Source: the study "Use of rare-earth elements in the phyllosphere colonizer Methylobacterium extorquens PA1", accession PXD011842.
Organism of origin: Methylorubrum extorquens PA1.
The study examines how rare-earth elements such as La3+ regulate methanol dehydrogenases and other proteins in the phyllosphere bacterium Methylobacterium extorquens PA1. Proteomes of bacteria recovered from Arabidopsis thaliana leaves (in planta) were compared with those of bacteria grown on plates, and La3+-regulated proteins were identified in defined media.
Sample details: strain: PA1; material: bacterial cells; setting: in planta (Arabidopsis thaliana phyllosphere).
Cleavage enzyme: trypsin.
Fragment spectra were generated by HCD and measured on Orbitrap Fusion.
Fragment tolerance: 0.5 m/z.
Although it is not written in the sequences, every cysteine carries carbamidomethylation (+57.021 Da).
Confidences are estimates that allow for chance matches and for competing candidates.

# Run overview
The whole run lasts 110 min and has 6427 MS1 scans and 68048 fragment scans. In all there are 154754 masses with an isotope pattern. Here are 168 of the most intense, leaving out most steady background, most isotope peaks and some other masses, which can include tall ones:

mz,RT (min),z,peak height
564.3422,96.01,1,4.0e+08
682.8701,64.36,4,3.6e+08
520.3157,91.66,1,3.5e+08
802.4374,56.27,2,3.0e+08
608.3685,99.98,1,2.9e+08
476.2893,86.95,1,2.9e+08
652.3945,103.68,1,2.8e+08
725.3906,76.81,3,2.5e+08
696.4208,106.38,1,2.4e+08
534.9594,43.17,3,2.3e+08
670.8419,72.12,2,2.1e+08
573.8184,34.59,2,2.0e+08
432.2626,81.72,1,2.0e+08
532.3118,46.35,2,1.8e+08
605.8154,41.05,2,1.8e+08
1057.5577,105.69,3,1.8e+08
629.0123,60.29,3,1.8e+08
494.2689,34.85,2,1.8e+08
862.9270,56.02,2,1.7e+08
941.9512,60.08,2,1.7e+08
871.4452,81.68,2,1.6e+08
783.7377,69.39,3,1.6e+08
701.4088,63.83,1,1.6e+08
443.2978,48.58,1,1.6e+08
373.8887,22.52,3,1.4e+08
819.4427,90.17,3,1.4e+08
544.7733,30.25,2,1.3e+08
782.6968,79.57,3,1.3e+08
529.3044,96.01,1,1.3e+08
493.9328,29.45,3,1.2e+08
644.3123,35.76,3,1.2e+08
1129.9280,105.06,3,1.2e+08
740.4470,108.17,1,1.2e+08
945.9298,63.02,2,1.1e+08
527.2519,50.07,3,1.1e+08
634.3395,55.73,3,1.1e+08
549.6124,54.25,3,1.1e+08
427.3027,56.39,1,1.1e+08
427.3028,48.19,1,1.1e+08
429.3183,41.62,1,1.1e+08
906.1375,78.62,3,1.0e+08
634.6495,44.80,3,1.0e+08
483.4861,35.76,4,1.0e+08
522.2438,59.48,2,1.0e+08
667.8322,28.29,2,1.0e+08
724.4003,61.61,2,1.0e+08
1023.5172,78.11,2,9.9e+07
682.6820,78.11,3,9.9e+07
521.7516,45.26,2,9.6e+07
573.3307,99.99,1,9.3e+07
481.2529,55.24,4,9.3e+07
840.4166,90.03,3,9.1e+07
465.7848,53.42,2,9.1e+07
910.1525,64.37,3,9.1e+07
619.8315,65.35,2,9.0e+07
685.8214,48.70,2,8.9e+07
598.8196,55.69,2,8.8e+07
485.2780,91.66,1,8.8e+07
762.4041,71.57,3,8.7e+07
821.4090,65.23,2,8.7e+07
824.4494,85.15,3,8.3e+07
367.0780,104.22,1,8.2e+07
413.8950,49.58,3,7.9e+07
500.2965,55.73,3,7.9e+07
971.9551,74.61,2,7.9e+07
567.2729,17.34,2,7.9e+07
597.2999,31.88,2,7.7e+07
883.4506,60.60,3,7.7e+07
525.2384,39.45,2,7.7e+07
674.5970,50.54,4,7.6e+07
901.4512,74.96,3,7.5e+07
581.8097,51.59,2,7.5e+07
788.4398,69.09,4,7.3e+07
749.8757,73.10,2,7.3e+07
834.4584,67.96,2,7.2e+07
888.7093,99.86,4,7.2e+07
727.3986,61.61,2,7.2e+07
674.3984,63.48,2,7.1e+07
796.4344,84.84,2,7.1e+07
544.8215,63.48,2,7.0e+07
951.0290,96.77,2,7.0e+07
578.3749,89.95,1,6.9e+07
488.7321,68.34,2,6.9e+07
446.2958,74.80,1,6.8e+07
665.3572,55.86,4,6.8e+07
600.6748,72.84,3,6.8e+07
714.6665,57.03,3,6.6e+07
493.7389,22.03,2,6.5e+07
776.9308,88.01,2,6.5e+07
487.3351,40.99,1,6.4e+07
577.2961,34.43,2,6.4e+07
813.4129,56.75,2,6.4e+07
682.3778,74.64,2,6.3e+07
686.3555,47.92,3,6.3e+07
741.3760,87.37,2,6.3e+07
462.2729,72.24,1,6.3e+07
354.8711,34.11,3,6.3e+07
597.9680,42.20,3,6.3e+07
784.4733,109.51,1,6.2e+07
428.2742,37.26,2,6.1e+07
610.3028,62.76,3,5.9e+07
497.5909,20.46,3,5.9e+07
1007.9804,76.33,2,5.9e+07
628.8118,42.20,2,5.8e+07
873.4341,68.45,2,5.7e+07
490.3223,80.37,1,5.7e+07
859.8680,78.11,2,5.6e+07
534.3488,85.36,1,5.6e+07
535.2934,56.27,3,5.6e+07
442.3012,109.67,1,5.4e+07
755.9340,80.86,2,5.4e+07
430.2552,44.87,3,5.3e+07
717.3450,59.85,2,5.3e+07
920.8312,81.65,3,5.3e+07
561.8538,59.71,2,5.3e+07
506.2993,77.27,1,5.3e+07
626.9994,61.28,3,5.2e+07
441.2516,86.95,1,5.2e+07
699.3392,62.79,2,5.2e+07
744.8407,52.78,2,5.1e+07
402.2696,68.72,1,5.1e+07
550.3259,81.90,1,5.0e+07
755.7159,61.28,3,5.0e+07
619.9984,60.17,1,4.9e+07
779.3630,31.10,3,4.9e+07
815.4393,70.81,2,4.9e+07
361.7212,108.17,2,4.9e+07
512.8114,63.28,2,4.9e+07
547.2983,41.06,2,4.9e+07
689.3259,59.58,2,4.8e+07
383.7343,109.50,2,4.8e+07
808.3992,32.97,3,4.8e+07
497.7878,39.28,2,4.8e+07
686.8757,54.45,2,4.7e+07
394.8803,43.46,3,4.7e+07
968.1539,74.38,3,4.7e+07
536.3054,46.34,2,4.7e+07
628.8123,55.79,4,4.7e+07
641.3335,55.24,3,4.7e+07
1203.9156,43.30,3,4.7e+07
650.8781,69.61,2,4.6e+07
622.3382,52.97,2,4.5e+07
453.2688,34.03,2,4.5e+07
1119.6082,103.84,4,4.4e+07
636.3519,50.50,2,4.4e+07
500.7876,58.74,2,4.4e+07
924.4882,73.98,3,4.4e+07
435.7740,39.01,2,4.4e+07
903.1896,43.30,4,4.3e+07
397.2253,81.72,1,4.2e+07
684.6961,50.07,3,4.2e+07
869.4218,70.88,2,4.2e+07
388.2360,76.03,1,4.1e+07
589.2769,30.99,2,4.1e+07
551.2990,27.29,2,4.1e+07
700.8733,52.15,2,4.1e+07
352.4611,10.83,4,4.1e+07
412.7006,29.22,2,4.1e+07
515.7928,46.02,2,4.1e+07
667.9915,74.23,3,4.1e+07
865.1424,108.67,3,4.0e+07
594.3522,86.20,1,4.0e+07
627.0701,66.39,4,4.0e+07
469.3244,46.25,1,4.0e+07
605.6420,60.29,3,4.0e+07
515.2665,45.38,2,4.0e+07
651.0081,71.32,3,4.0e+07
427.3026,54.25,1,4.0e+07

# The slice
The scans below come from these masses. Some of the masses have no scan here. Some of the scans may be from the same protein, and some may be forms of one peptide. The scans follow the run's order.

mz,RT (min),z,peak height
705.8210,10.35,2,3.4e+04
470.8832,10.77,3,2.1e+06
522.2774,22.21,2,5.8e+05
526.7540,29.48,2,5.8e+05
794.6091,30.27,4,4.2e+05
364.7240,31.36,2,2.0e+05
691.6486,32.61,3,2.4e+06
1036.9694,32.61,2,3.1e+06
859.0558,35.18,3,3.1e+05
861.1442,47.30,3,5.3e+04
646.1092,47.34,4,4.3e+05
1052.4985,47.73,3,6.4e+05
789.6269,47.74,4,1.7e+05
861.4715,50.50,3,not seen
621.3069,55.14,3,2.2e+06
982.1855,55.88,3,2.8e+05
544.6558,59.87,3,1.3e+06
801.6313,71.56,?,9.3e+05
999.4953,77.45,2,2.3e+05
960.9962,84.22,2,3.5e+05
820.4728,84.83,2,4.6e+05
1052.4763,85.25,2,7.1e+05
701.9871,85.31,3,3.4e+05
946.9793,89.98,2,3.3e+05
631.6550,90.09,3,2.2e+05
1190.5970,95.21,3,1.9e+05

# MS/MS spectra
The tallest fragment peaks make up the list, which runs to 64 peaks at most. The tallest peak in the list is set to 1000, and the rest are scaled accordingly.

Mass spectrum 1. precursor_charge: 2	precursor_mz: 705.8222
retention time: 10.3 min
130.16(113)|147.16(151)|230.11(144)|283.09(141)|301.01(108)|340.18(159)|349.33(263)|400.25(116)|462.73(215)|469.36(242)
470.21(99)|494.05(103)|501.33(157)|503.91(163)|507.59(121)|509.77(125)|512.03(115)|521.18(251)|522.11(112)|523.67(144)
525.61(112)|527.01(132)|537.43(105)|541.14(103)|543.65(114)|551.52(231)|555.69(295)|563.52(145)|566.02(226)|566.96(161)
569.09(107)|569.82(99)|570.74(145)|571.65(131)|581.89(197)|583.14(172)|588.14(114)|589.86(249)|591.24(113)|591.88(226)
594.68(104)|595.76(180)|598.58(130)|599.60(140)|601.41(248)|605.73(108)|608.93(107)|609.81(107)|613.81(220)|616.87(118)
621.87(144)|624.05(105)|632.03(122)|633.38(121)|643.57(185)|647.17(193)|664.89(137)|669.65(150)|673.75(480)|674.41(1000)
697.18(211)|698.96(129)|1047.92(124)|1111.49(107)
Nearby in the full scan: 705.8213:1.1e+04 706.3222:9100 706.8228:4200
Peak labels: 349.33 (y3); 521.18 (y5); 469.36 (b6-H2O); 462.73 (y8²⁺); 697.18 (parent-H2O²⁺); 340.18 (b5-H2O); 147.16 (y1); 230.11 (b3); 283.09 (b4-H2O); 130.16 (y1-NH3); 522.11 (y5 13C); 301.01 (b4); 470.21 (b6-H2O 13C)
Candidates:
1. AGTAGEM[Oxidation]QKGDAMK, leaning
2. AGTAGEMQKGDAM[Oxidation]K, doubtful
Same sequence; the site is what is uncertain.
Protein: Lipoprotein (KEC54_19145, A0AAX3WDE1, Methylorubrum extorquens)

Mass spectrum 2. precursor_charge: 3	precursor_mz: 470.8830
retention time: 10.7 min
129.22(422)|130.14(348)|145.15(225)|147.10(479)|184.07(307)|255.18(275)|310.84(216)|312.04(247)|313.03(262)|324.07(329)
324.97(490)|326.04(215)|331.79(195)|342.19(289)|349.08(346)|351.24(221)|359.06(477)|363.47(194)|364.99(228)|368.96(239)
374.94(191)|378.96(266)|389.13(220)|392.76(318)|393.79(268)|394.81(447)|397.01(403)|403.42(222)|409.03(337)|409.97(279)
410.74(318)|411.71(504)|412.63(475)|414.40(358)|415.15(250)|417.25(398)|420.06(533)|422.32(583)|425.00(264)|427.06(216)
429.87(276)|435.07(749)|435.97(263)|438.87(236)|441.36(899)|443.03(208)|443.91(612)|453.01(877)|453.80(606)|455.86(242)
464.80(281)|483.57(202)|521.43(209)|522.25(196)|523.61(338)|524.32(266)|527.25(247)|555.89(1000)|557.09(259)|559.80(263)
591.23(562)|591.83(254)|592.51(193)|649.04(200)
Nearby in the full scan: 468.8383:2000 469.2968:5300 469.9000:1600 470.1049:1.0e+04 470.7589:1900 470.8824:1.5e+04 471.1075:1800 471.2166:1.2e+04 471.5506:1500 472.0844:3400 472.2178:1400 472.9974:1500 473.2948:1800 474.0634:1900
Peak labels: 555.89 (y10²⁺); 591.23 (y11²⁺); 147.10 (y1); 394.81 (y11³⁺); 129.22 (b2 or y1-H2O); 349.08 (y3); 527.25 (y9²⁺)
Candidates:
1. AGTAGEM[Oxidation]QKGDAMK, fairly confident
Protein: Lipoprotein (KEC54_19145, A0AAX3WDE1, Methylorubrum extorquens)

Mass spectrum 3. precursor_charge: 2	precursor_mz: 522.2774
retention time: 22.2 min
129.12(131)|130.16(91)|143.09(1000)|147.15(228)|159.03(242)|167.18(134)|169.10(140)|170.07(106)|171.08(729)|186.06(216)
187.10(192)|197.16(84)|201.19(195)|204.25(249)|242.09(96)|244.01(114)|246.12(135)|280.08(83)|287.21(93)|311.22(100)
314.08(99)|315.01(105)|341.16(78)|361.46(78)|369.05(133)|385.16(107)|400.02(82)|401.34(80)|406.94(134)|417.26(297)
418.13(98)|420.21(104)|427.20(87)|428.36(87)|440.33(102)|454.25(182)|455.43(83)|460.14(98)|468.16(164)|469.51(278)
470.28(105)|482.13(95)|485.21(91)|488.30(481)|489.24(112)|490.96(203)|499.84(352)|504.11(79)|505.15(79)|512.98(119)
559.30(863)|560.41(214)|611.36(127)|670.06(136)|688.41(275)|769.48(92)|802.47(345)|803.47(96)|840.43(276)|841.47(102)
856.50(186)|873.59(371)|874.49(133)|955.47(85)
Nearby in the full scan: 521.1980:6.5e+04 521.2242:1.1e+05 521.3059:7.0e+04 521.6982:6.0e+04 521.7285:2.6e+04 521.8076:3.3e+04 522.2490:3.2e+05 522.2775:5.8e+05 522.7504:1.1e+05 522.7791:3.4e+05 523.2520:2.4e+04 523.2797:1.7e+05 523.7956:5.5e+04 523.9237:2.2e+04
Peak labels: 143.09 (a2); 559.30 (y6); 171.08 (b2); 488.30 (y5); 873.59 (y9); 802.47 (y8); 417.26 (y4); 688.41 (y7); 147.15 (y1); 560.41 (y6 13C); 246.12 (y2); 874.49 (y9 13C); 129.12 (y1-H2O); 489.24 (y5 13C); 418.13 (y4 13C); 803.47 (y8 13C); 242.09 (b3); 485.21 (b5)
Candidates:
1. GLANEAAGNVK, confident
Protein: CsbD family protein (KEC54_01740, A0AAX3WIZ9, Methylorubrum extorquens)

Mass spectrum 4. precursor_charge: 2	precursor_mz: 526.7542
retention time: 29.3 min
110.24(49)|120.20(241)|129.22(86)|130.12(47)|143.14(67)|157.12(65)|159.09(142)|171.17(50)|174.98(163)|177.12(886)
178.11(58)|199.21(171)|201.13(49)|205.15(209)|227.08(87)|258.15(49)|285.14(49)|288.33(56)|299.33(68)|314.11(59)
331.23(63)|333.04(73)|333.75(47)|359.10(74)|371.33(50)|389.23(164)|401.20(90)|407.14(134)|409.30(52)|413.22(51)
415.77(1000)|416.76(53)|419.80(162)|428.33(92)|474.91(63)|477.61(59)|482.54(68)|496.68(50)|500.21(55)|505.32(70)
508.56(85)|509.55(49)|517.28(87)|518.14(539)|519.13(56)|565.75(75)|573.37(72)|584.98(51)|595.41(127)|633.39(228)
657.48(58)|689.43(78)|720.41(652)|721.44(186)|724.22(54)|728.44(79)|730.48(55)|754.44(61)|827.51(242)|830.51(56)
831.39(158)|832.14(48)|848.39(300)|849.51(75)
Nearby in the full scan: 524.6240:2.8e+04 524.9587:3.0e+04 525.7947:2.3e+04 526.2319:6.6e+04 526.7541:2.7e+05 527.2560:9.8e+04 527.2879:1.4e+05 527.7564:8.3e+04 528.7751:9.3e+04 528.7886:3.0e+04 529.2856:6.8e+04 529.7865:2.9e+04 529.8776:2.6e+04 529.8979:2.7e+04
Peak labels: 415.77 (y7-H2O²⁺); 177.12 (a2); 720.41 (y6); 848.39 (y7); 120.20 (Imm-F); 633.39 (y5); 205.15 (b2); 721.44 (y6 13C); 389.23 (y3); 174.98 (y1); 831.39 (y7-NH3); 517.28 (b5-H2O); 849.51 (y7 13C); 333.04 (b3); 157.12 (y1-H2O); 830.51 (y7-H2O); 288.33 (y2); 500.21 (y4-H2O)
Candidates:
1. GFQSDETLR, confident
Protein: Serine/threonine protein kinase (KEC54_10525, A0AAX3WKK9, Methylorubrum extorquens)

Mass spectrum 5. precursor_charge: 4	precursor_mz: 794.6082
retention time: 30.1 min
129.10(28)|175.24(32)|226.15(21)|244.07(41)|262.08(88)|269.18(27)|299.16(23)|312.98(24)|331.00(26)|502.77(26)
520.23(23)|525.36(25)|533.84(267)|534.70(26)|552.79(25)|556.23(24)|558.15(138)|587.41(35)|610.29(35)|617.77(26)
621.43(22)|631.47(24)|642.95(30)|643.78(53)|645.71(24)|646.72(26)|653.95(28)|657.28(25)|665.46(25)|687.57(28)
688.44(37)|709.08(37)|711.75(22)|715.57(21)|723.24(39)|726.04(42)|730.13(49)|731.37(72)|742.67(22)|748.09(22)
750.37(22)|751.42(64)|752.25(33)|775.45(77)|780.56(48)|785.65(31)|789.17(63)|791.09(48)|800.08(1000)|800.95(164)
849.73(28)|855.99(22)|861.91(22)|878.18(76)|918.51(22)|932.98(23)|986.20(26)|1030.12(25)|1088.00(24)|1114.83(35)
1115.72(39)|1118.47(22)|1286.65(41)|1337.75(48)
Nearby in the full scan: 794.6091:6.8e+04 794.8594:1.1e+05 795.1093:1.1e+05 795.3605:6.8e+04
Peak labels: 800.08 (y16²⁺); 533.84 (y16³⁺); 262.08 (y2); 878.18 (y18²⁺); 1286.65 (y12); 175.24 (y1); 631.47 (b7); 556.23 (b6-H2O); 1118.47 (y10); 918.51 (y8); 226.15 (b3-H2O)
Candidates:
1. GDAMKAGEMGGGSGNTGVPGASPAAEGNKNQDSR, confident
Protein: Lipoprotein (KEC54_19145, A0AAX3WDE1, Methylorubrum extorquens)

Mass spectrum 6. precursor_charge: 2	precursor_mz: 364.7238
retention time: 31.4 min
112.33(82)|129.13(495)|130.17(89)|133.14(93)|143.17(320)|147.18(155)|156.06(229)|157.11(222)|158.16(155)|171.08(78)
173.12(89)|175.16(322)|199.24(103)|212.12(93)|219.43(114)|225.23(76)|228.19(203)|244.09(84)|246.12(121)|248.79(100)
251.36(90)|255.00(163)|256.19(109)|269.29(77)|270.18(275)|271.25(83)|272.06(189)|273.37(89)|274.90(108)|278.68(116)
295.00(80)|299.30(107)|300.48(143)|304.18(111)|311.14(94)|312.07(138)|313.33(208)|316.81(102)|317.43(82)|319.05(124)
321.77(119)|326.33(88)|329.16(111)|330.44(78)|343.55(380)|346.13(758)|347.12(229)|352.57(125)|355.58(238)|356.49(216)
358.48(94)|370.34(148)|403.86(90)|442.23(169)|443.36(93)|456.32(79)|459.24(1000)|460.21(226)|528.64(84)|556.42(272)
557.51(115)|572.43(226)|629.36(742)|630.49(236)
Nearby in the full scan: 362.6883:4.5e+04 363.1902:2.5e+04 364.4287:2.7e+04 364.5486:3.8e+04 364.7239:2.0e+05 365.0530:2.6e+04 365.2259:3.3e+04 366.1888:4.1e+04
Peak labels: 459.24 (y4); 346.13 (y3); 629.36 (y6); 129.13 (a2); 175.16 (y1); 270.18 (b3); 630.49 (y6 13C); 572.43 (y5); 460.21 (y4 13C); 442.23 (y4-NH3); 329.16 (y3-NH3)
Candidates:
1. VGLLGNR, fairly confident
Protein: TonB-dependent receptor (BK022_09520, A0A1S1P6B5, Methylorubrum extorquens)

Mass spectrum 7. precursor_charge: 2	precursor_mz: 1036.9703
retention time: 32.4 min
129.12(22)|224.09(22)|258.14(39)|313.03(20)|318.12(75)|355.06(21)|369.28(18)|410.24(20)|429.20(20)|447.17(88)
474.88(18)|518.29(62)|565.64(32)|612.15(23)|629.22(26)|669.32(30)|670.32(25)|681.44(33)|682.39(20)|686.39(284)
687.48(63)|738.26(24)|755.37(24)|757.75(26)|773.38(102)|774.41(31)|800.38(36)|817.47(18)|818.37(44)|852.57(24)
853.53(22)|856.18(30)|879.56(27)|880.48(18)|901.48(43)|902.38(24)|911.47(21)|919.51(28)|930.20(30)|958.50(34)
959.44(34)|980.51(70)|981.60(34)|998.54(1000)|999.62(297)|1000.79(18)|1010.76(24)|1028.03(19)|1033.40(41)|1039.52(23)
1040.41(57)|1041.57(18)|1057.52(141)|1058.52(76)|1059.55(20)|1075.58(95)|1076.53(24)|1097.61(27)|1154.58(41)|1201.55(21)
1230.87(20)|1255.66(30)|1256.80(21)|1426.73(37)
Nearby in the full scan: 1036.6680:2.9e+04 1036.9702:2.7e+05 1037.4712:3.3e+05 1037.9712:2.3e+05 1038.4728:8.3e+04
Peak labels: 998.54 (y11); 999.62 (y11 13C); 686.39 (y7); 1057.52 (b13-H2O); 773.38 (y8); 1075.58 (b13); 447.17 (y4); 318.12 (y3); 980.51 (y11-H2O); 687.48 (y7 13C); 518.29 (y5); 818.37 (b10); 901.48 (y10); 258.14 (b3); 1426.73 (y16); 800.38 (b10-H2O); 959.44 (b12-NH3); 981.60 (y11-H2O 13C); 958.50 (b12-H2O); 774.41 (y8 13C); 669.32 (y7-NH3); 1255.66 (y14); 919.51 (b11); 1097.61 (y12); 629.22 (b8-H2O); 1076.53 (b13 13C); 755.37 (y8-H2O); 1201.55 (a15); 1256.80 (y14 13C)
Candidates:
1. AGEMGGGSGNTGVPGASPAAEGNK, confident
Protein: Lipoprotein (KEC54_19145, A0AAX3WDE1, Methylorubrum extorquens)

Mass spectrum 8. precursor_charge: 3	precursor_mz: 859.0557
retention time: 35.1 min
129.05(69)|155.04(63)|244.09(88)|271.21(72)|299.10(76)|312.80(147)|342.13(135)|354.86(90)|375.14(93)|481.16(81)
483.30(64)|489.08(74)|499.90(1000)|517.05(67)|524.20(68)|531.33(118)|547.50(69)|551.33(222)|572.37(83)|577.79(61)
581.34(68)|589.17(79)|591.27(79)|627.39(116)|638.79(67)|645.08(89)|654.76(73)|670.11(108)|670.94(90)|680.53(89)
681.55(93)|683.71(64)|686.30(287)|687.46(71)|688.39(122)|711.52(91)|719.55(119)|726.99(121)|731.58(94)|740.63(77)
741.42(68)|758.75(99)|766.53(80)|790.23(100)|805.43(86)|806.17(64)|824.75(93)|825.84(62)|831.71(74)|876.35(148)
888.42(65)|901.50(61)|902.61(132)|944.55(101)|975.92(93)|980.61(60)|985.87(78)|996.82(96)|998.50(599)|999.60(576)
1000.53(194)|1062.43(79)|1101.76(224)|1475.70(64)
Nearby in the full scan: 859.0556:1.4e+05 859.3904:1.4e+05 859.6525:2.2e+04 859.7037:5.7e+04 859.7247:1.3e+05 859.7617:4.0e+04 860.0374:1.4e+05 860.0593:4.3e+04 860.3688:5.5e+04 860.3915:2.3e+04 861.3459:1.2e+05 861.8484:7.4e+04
Compared with scan 7, this peptide measures about 502.22 Da heavier. The peaks in common include scan 7's y7, y10 and y11.
Peak labels: 499.90 (y11²⁺); 998.50 (y11); 686.30 (y7); 375.14 (b4); 711.52 (b16²⁺); 244.09 (b3); 805.43 (y19-H2O²⁺); 572.37 (y6-NH3); 1062.43 (b12); 589.17 (y6); 687.46 (y7 13C); 129.05 (y1-H2O); 155.04 (b2-H2O); 577.79 (y13²⁺); 901.50 (y10); 980.61 (y11-H2O)
Candidates:
1. GDAMKAGEMGGGSGNTGVPGASPAAEGNK, fairly confident
Protein: Lipoprotein (KEC54_19145, A0AAX3WDE1, Methylorubrum extorquens)

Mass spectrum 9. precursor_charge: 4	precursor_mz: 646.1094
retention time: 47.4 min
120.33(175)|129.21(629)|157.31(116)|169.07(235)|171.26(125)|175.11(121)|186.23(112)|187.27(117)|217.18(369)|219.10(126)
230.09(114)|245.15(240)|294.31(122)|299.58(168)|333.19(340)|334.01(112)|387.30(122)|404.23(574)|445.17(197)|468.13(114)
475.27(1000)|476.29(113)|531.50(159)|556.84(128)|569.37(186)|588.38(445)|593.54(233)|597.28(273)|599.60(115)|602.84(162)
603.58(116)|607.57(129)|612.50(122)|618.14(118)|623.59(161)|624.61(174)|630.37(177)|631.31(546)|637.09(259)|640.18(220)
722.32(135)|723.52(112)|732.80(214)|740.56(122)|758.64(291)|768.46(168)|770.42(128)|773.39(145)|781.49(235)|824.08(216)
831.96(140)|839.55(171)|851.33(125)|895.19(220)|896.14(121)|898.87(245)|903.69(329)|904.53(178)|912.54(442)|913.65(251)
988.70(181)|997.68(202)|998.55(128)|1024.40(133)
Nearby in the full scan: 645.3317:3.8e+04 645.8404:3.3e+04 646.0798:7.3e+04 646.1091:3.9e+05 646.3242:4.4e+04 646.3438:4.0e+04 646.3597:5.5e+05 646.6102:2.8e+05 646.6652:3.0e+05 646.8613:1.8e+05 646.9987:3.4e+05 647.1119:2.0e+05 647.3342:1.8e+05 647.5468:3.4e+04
Peak labels: 475.27 (y5); 404.23 (y4); 588.38 (y6); 912.54 (b19²⁺); 217.18 (a2); 333.19 (y3); 903.69 (b19-H2O²⁺); 245.15 (b2); 997.68 (b21²⁺); 445.17 (b4); 988.70 (b21-H2O²⁺); 175.11 (y1); 476.29 (y5 13C)
Candidates:
1. LMVTKPIDGKPATAANGGTIGIAAASR, fairly confident
Protein: Glyoxalase (BK022_02950, A0A1S1P4H5, Methylorubrum extorquens)

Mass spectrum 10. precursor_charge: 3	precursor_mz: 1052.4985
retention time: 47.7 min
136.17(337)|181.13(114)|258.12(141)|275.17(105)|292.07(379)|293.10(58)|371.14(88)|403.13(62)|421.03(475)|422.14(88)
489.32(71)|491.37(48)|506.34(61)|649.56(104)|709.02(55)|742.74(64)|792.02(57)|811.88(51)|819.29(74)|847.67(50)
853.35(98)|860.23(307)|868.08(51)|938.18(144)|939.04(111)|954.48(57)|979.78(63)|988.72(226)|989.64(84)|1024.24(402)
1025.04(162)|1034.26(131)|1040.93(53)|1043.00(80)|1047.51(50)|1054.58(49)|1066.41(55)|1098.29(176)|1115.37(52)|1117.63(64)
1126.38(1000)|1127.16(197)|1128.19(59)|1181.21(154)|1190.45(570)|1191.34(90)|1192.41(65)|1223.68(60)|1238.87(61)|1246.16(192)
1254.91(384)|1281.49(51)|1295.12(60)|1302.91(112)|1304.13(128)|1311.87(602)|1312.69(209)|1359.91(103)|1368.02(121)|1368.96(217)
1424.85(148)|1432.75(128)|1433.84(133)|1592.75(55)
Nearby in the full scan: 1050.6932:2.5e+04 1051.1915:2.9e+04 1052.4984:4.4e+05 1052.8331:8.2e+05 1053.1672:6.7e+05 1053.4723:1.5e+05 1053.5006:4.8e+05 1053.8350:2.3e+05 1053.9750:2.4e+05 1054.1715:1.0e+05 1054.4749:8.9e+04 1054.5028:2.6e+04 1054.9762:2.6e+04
Peak labels: 1126.38 (y21²⁺); 1311.87 (y24²⁺); 1190.45 (y22²⁺); 421.03 (b3); 1024.24 (y19²⁺); 292.07 (b2); 136.17 (Imm-Y); 860.23 (y16²⁺); 988.72 (y18²⁺); 1181.21 (y22-H2O²⁺ or y10); 938.18 (y17²⁺); 1432.75 (y26²⁺); 1368.02 (y25²⁺); 181.13 (y3²⁺); 1302.91 (y24-H2O²⁺ or y24-NH3²⁺); 853.35 (y7); 422.14 (b3 13C); 1043.00 (b19-H2O²⁺); 489.32 (y4); 403.13 (b3-H2O); 954.48 (y8); 1281.49 (b11)
Candidates:
1. YQEIDQQGFATRPGPTQGQVTSNYQEGR, confident
Protein: TonB-dependent receptor (BK022_09520, A0A1S1P6B5, Methylorubrum extorquens)

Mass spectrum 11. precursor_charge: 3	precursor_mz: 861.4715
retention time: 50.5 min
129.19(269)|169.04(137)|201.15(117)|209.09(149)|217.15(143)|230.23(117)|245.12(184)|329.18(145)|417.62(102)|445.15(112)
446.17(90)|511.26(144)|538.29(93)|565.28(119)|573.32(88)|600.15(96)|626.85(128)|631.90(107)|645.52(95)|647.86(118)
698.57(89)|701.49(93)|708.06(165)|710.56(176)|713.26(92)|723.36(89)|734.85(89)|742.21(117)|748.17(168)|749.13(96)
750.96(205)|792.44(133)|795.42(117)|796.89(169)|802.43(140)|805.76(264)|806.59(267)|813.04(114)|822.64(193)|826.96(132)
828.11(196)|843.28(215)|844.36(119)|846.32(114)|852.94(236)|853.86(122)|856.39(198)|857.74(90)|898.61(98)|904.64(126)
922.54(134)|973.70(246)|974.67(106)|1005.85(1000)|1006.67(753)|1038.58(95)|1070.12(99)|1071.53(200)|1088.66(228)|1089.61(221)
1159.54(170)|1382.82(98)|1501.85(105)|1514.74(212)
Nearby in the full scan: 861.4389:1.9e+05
Peak labels: 1005.85 (y22²⁺); 805.76 (b16²⁺ or y18-H2O²⁺); 973.70 (y11); 1088.66 (y12); 843.28 (y19²⁺); 1071.53 (y12-NH3); 245.12 (b2); 1159.54 (y13); 748.17 (b15²⁺); 217.15 (a2); 445.15 (b4); 974.67 (y11 13C); 898.61 (b8); 645.52 (y7); 573.32 (b5)
Candidates:
1. LMVTKPIDGKPATAAN[Deamidated]GGTIGIAAASR, fairly confident
Protein: Glyoxalase (BK022_02950, A0A1S1P4H5, Methylorubrum extorquens)

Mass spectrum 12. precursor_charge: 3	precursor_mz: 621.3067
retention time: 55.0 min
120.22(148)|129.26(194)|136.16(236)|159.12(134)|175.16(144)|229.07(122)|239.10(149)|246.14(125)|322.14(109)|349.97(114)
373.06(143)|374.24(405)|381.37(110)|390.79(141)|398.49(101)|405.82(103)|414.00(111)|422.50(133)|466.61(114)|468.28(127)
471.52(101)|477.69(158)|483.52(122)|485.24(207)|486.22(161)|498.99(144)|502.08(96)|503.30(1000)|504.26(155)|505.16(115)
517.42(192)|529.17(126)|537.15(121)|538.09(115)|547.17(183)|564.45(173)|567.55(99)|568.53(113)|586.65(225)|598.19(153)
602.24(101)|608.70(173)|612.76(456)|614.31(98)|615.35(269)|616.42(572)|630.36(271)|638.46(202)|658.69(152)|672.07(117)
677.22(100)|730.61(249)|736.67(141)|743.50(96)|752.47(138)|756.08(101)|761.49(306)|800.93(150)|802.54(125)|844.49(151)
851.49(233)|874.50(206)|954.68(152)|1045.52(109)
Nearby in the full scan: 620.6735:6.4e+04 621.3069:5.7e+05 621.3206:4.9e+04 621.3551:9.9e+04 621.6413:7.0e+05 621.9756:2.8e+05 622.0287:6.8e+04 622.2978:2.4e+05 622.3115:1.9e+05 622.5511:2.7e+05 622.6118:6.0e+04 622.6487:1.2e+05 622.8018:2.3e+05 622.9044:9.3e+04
Peak labels: 503.30 (y4); 616.42 (y5); 374.24 (y3); 761.49 (b6); 630.36 (b5); 874.50 (b7); 517.42 (b4); 504.26 (y4 13C); 844.49 (y7); 120.22 (Imm-F); 175.16 (y1); 246.14 (y2); 466.61 (y8²⁺ or b8²⁺); 381.37 (b6²⁺)
Candidates:
1. MFTHIMIGSNNLEQAR, confident
Protein: Glyoxalase (BK022_02950, A0A1S1P4H5, Methylorubrum extorquens)

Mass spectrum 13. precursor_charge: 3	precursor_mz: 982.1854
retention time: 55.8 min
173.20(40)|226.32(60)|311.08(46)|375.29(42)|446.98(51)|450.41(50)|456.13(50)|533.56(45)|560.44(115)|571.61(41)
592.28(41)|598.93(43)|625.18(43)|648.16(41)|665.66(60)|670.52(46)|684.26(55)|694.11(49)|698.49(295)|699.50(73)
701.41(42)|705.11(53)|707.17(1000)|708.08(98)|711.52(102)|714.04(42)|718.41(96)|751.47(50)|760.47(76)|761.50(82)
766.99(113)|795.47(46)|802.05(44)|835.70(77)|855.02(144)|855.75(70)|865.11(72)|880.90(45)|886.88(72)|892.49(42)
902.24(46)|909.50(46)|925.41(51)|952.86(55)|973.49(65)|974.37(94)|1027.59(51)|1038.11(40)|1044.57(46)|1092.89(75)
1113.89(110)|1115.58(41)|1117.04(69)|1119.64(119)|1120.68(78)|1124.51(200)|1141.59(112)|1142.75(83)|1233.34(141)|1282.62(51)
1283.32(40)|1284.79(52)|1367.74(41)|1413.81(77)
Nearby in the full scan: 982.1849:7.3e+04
Peak labels: 707.17 (y15²⁺); 698.49 (b8); 1124.51 (y24²⁺); 855.02 (b19-H2O²⁺); 1119.64 (y12); 560.44 (y12²⁺); 766.99 (b17²⁺); 1120.68 (y12 13C); 699.50 (b8 13C); 795.47 (b9); 892.49 (b10)
Candidates:
1. GRATAAGLPPPTGTVGQPPVPYAGGQVGSGAR, tentative
Protein: TonB-dependent receptor (BK022_09520, A0A1S1P6B5, Methylorubrum extorquens), if the peptide is right

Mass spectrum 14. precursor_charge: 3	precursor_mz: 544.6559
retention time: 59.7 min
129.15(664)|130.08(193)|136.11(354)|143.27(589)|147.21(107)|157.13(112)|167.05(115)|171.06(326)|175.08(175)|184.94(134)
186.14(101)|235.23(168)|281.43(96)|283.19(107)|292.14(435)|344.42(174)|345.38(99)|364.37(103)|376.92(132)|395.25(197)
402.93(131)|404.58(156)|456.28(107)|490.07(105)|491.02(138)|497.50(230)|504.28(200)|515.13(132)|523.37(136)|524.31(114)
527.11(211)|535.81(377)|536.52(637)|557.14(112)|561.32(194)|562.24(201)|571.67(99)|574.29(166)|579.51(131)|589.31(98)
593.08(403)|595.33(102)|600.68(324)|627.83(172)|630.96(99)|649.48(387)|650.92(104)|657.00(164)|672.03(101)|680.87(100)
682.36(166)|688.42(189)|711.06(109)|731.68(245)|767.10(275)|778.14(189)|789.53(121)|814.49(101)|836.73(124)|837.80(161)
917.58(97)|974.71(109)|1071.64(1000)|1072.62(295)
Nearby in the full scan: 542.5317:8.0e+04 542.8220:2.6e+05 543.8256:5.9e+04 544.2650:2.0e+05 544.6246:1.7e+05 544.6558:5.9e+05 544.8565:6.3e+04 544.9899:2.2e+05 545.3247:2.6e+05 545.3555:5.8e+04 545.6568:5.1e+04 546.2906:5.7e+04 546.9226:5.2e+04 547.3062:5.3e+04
Peak labels: 1071.64 (y10); 129.15 (y1-H2O); 536.52 (y10²⁺); 143.27 (a2); 136.11 (Imm-Y); 171.06 (b2); 600.68 (y11²⁺ or b11²⁺); 1072.62 (y10 13C); 767.10 (y14²⁺); 731.68 (y13²⁺); 395.25 (y7²⁺); 561.32 (b5); 682.36 (y12²⁺); 579.51 (y5); 789.53 (y7); 974.71 (y9); 147.21 (y1); 917.58 (y8)
Candidates:
1. VAVYKPGQPLFTLAK, confident
Protein: Serine/threonine protein kinase (KEC54_10525, A0AAX3WKK9, Methylorubrum extorquens)

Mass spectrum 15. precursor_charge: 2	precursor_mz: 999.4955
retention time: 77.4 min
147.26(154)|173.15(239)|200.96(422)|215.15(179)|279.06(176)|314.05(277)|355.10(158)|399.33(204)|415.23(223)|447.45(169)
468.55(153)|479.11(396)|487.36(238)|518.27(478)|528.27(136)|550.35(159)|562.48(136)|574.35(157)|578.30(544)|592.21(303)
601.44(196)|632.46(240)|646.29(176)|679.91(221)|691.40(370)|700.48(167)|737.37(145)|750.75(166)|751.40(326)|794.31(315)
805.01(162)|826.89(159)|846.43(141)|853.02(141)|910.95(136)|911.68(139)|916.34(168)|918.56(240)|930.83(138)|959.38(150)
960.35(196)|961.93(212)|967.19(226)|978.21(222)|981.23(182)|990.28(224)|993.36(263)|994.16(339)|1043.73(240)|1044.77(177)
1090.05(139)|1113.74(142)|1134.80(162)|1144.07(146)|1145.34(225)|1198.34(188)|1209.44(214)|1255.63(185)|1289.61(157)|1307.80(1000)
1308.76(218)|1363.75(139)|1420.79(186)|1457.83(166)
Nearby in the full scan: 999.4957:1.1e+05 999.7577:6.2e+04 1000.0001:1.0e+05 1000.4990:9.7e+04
Peak labels: 1307.80 (y13); 578.30 (b5); 518.27 (y6); 200.96 (b2); 479.11 (b4); 691.40 (b6); 994.16 (y10); 751.40 (y15-H2O²⁺); 794.31 (y8); 173.15 (a2); 990.28 (parent-H2O²⁺); 1308.76 (y13 13C); 1420.79 (y14); 447.45 (y9²⁺ or y5); 550.35 (a5); 1289.61 (y13-H2O)
Candidates:
1. AEYDVLPDTTVYIAGGASR, fairly confident
Protein: TonB-dependent receptor (BK022_09520, A0A1S1P6B5, Methylorubrum extorquens)

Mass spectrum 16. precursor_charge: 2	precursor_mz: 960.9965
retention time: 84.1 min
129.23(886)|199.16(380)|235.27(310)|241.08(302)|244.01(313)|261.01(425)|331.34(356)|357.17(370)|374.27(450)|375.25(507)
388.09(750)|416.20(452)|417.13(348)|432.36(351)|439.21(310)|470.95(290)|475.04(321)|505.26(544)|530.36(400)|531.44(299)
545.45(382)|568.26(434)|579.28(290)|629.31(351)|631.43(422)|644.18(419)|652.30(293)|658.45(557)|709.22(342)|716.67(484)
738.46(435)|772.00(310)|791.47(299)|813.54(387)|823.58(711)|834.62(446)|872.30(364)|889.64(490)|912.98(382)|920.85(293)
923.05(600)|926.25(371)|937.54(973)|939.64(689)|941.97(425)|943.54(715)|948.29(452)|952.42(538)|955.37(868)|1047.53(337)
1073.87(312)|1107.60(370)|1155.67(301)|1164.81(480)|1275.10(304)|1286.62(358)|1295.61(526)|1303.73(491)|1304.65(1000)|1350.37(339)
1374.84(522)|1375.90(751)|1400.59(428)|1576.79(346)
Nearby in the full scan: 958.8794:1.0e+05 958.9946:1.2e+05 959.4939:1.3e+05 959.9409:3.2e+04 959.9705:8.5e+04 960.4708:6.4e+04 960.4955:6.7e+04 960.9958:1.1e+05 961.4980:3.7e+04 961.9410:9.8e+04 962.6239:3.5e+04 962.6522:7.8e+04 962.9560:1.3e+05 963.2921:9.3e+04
Peak labels: -
Candidates: unidentified

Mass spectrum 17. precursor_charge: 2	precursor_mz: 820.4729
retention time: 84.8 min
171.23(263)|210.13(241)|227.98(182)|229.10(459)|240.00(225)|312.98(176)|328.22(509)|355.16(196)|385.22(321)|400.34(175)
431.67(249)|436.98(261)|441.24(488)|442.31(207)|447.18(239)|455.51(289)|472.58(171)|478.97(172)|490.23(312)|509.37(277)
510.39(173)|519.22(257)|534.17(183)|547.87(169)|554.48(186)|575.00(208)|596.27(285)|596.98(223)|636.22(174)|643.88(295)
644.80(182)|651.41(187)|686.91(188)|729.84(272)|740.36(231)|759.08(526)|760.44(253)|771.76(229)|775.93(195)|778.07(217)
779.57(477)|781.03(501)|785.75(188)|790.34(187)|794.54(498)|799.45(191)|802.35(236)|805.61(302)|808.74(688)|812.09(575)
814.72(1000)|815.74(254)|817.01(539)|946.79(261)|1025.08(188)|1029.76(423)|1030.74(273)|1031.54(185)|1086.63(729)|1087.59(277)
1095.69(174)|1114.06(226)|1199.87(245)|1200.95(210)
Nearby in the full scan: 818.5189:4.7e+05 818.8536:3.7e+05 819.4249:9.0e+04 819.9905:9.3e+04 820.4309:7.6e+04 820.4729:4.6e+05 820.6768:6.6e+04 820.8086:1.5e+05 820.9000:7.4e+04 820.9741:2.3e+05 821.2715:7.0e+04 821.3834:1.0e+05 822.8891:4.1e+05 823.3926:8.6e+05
Peak labels: 1086.63 (y12); 328.22 (b3); 441.24 (b4); 229.10 (b2); 1029.76 (y11); 1087.59 (y12 13C); 1030.74 (y11 13C); 760.44 (y8); 447.18 (y5); 554.48 (b5); 534.17 (y6)
Candidates:
1. VEVLLGPTALLSGGTGR, confident
Protein: TonB-dependent receptor (BK022_09520, A0A1S1P6B5, Methylorubrum extorquens)

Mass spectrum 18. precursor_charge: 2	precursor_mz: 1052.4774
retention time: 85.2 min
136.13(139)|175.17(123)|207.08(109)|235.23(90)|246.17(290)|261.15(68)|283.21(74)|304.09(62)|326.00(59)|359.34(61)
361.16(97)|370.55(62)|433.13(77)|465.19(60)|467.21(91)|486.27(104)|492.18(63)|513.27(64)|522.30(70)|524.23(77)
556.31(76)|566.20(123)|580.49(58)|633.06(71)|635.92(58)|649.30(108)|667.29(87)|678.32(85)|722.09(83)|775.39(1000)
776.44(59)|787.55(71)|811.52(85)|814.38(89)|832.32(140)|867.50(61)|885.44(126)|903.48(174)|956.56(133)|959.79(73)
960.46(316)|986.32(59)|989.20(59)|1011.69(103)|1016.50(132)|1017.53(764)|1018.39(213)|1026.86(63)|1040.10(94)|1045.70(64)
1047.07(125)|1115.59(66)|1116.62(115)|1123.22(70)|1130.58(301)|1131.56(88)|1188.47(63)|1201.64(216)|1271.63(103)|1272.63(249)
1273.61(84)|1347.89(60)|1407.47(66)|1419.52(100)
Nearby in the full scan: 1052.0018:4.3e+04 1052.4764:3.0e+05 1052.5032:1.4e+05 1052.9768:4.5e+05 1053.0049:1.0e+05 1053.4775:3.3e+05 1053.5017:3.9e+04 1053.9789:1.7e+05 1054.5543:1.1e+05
Peak labels: 775.39 (y7); 1017.53 (y10); 960.46 (y9); 1130.58 (y11); 246.17 (y2); 1272.63 (y13); 1201.64 (y12 or b12); 1018.39 (y10 13C); 903.48 (y8 or b8); 832.32 (b7); 136.13 (Imm-Y); 956.56 (b9-H2O); 885.44 (b8-H2O or y8-H2O); 175.17 (y1); 566.20 (b5-H2O); 1116.62 (a11); 207.08 (a2); 361.16 (y3); 235.23 (b2); 814.38 (b7-H2O); 1131.56 (y11 13C); 667.29 (b6-H2O); 678.32 (y6); 1273.61 (y13 13C); 556.31 (a5); 787.55 (y16-H2O²⁺); 513.27 (b4); 492.18 (y4); 776.44 (y7 13C)
Candidates:
1. SFYDATFAALGGQPGEMDAR, confident
Protein: Glyoxalase (BK022_02950, A0A1S1P4H5, Methylorubrum extorquens)

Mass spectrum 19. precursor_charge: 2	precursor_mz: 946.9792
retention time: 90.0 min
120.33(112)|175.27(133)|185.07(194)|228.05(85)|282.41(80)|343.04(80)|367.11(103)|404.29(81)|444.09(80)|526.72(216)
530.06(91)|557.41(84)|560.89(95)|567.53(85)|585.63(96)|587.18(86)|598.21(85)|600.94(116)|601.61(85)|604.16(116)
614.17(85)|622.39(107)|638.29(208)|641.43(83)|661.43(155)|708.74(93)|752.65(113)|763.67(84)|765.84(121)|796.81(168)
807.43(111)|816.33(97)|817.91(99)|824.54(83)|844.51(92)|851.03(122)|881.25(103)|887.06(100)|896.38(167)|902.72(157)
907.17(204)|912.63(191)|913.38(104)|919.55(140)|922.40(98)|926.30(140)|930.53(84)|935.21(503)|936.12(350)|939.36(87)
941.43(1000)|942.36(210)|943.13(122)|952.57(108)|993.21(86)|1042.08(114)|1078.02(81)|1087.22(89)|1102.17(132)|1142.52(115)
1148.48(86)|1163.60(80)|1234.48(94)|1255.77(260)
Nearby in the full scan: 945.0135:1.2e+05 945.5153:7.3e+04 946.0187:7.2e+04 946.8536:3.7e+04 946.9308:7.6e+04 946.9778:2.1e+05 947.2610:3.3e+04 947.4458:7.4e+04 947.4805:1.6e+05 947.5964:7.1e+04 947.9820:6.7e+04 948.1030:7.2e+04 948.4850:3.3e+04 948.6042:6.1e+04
Peak labels: 185.07 (b2); 661.43 (y6); 175.27 (y1); 752.65 (b7); 807.43 (y7-NH3); 622.39 (b6-NH3); 824.54 (y7); 404.29 (y4)
Candidates:
1. ALVQNLLDDSYWASAAR, fairly confident
Protein: TonB-dependent receptor (BK022_09520, A0A1S1P6B5, Methylorubrum extorquens)

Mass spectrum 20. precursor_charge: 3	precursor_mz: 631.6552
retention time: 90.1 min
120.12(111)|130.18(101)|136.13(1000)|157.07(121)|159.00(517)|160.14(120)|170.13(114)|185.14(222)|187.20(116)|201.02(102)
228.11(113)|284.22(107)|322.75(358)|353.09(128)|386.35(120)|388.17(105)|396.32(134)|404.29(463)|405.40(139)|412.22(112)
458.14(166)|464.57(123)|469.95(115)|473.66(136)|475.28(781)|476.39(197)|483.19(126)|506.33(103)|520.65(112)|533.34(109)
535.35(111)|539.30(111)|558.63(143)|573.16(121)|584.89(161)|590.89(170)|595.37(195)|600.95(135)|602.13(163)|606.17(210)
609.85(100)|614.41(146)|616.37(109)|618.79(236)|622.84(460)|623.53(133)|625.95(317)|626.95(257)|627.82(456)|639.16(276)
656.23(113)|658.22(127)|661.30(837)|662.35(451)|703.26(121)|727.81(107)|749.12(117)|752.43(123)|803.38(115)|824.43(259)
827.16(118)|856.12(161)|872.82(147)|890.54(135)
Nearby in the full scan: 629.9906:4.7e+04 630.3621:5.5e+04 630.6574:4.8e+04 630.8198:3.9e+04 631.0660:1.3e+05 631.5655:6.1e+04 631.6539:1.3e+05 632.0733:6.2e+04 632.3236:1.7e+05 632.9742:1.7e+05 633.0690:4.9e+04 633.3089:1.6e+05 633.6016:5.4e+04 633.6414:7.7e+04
The same neutral mass as scan 19, at another charge and at about the same time. Recurring here: scan 19's b2, b7, y4, y6 and y7.
Peak labels: 136.13 (Imm-Y); 661.30 (y6); 475.28 (y5); 159.00 (Imm-W); 404.29 (y4); 627.82 (y11²⁺); 662.35 (y6 13C); 625.95 (parent-H2O³⁺); 824.43 (y7); 185.14 (b2); 476.39 (y5 13C); 405.40 (y4 13C); 752.43 (b7); 157.07 (y1-H2O or a2); 412.22 (b4); 535.35 (b10²⁺); 284.22 (b3)
Candidates:
1. ALVQNLLDDSYWASAAR, confident
Protein: TonB-dependent receptor (BK022_09520, A0A1S1P6B5, Methylorubrum extorquens)

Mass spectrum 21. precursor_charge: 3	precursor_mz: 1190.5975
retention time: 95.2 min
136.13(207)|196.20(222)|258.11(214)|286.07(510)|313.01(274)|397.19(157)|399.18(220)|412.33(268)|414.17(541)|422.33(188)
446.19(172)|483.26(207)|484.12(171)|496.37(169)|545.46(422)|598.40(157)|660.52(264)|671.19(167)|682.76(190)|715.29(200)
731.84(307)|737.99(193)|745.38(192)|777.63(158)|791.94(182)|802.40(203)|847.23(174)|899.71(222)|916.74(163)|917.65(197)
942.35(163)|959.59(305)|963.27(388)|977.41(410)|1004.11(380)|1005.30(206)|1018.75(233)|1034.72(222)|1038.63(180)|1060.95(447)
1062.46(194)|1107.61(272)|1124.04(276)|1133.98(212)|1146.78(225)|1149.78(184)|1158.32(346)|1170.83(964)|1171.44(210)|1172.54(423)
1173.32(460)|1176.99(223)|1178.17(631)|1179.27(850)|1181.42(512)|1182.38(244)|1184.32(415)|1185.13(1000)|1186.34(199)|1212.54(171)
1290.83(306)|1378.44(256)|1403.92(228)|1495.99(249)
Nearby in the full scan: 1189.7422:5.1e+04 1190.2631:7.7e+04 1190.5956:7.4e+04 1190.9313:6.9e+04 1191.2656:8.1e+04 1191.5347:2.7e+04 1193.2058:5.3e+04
Peak labels: -
Candidates: no reliable match

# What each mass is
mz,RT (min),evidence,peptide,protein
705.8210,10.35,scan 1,AGTAGEM[Oxidation]QKGDAMK (site uncertain),Lipoprotein (A0AAX3WDE1)
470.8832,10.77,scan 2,AGTAGEM[Oxidation]QKGDAMK,Lipoprotein (A0AAX3WDE1)
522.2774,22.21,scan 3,GLANEAAGNVK,CsbD family protein (A0AAX3WIZ9)
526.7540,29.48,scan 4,GFQSDETLR,Serine/threonine protein kinase (A0AAX3WKK9)
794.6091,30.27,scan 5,GDAMKAGEMGGGSGNTGVPGASPAAEGNKNQDSR,Lipoprotein (A0AAX3WDE1)
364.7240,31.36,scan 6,VGLLGNR,TonB-dependent receptor (A0A1S1P6B5)
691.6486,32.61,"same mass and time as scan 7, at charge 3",AGEMGGGSGNTGVPGASPAAEGNK,Lipoprotein (A0AAX3WDE1)
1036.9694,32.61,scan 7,AGEMGGGSGNTGVPGASPAAEGNK,Lipoprotein (A0AAX3WDE1)
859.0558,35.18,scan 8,GDAMKAGEMGGGSGNTGVPGASPAAEGNK,Lipoprotein (A0AAX3WDE1)
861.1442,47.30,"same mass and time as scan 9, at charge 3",LMVTKPIDGKPATAANGGTIGIAAASR,Glyoxalase (A0A1S1P4H5)
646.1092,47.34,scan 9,LMVTKPIDGKPATAANGGTIGIAAASR,Glyoxalase (A0A1S1P4H5)
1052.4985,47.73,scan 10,YQEIDQQGFATRPGPTQGQVTSNYQEGR,TonB-dependent receptor (A0A1S1P6B5)
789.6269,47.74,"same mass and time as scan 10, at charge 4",YQEIDQQGFATRPGPTQGQVTSNYQEGR,TonB-dependent receptor (A0A1S1P6B5)
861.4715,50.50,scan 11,LMVTKPIDGKPATAAN[Deamidated]GGTIGIAAASR,Glyoxalase (A0A1S1P4H5)
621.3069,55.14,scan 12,MFTHIMIGSNNLEQAR,Glyoxalase (A0A1S1P4H5)
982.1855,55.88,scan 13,GRATAAGLPPPTGTVGQPPVPYAGGQVGSGAR (uncertain),"TonB-dependent receptor (A0A1S1P6B5), if the peptide is right"
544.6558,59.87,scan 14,VAVYKPGQPLFTLAK,Serine/threonine protein kinase (A0AAX3WKK9)
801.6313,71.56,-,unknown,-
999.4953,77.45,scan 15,AEYDVLPDTTVYIAGGASR,TonB-dependent receptor (A0A1S1P6B5)
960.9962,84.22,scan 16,unknown,-
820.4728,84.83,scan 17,VEVLLGPTALLSGGTGR,TonB-dependent receptor (A0A1S1P6B5)
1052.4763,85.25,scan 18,SFYDATFAALGGQPGEMDAR,Glyoxalase (A0A1S1P4H5)
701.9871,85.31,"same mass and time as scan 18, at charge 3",SFYDATFAALGGQPGEMDAR,Glyoxalase (A0A1S1P4H5)
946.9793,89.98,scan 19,ALVQNLLDDSYWASAAR,TonB-dependent receptor (A0A1S1P6B5)
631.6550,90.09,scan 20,ALVQNLLDDSYWASAAR,TonB-dependent receptor (A0A1S1P6B5)
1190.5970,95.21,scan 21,unknown,-

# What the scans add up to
- Scans 1, 2, 5, 7 and 8: 4 peptides of Lipoprotein (KEC54_19145, A0AAX3WDE1, Methylorubrum extorquens). These scans cover residues 43-85 of its 92 residues.
- Scans 4 and 14: 2 peptides of Serine/threonine protein kinase (KEC54_10525, A0AAX3WKK9, Methylorubrum extorquens). These scans cover residues 83-91 and 119-133 of its 162 residues.
- Scans 6, 10, 15, 17, 19 and 20: 5 peptides of TonB-dependent receptor (BK022_09520, A0A1S1P6B5, Methylorubrum extorquens). These scans cover residues 177-183, 265-281, 420-438, 573-600 and 805-821 of its 840 residues. Scan 13 may belong here too.
- Scans 9, 11, 12 and 18: 3 peptides of Glyoxalase (BK022_02950, A0A1S1P4H5, Methylorubrum extorquens). These scans cover residues 1-36 and 48-74 of its 126 residues.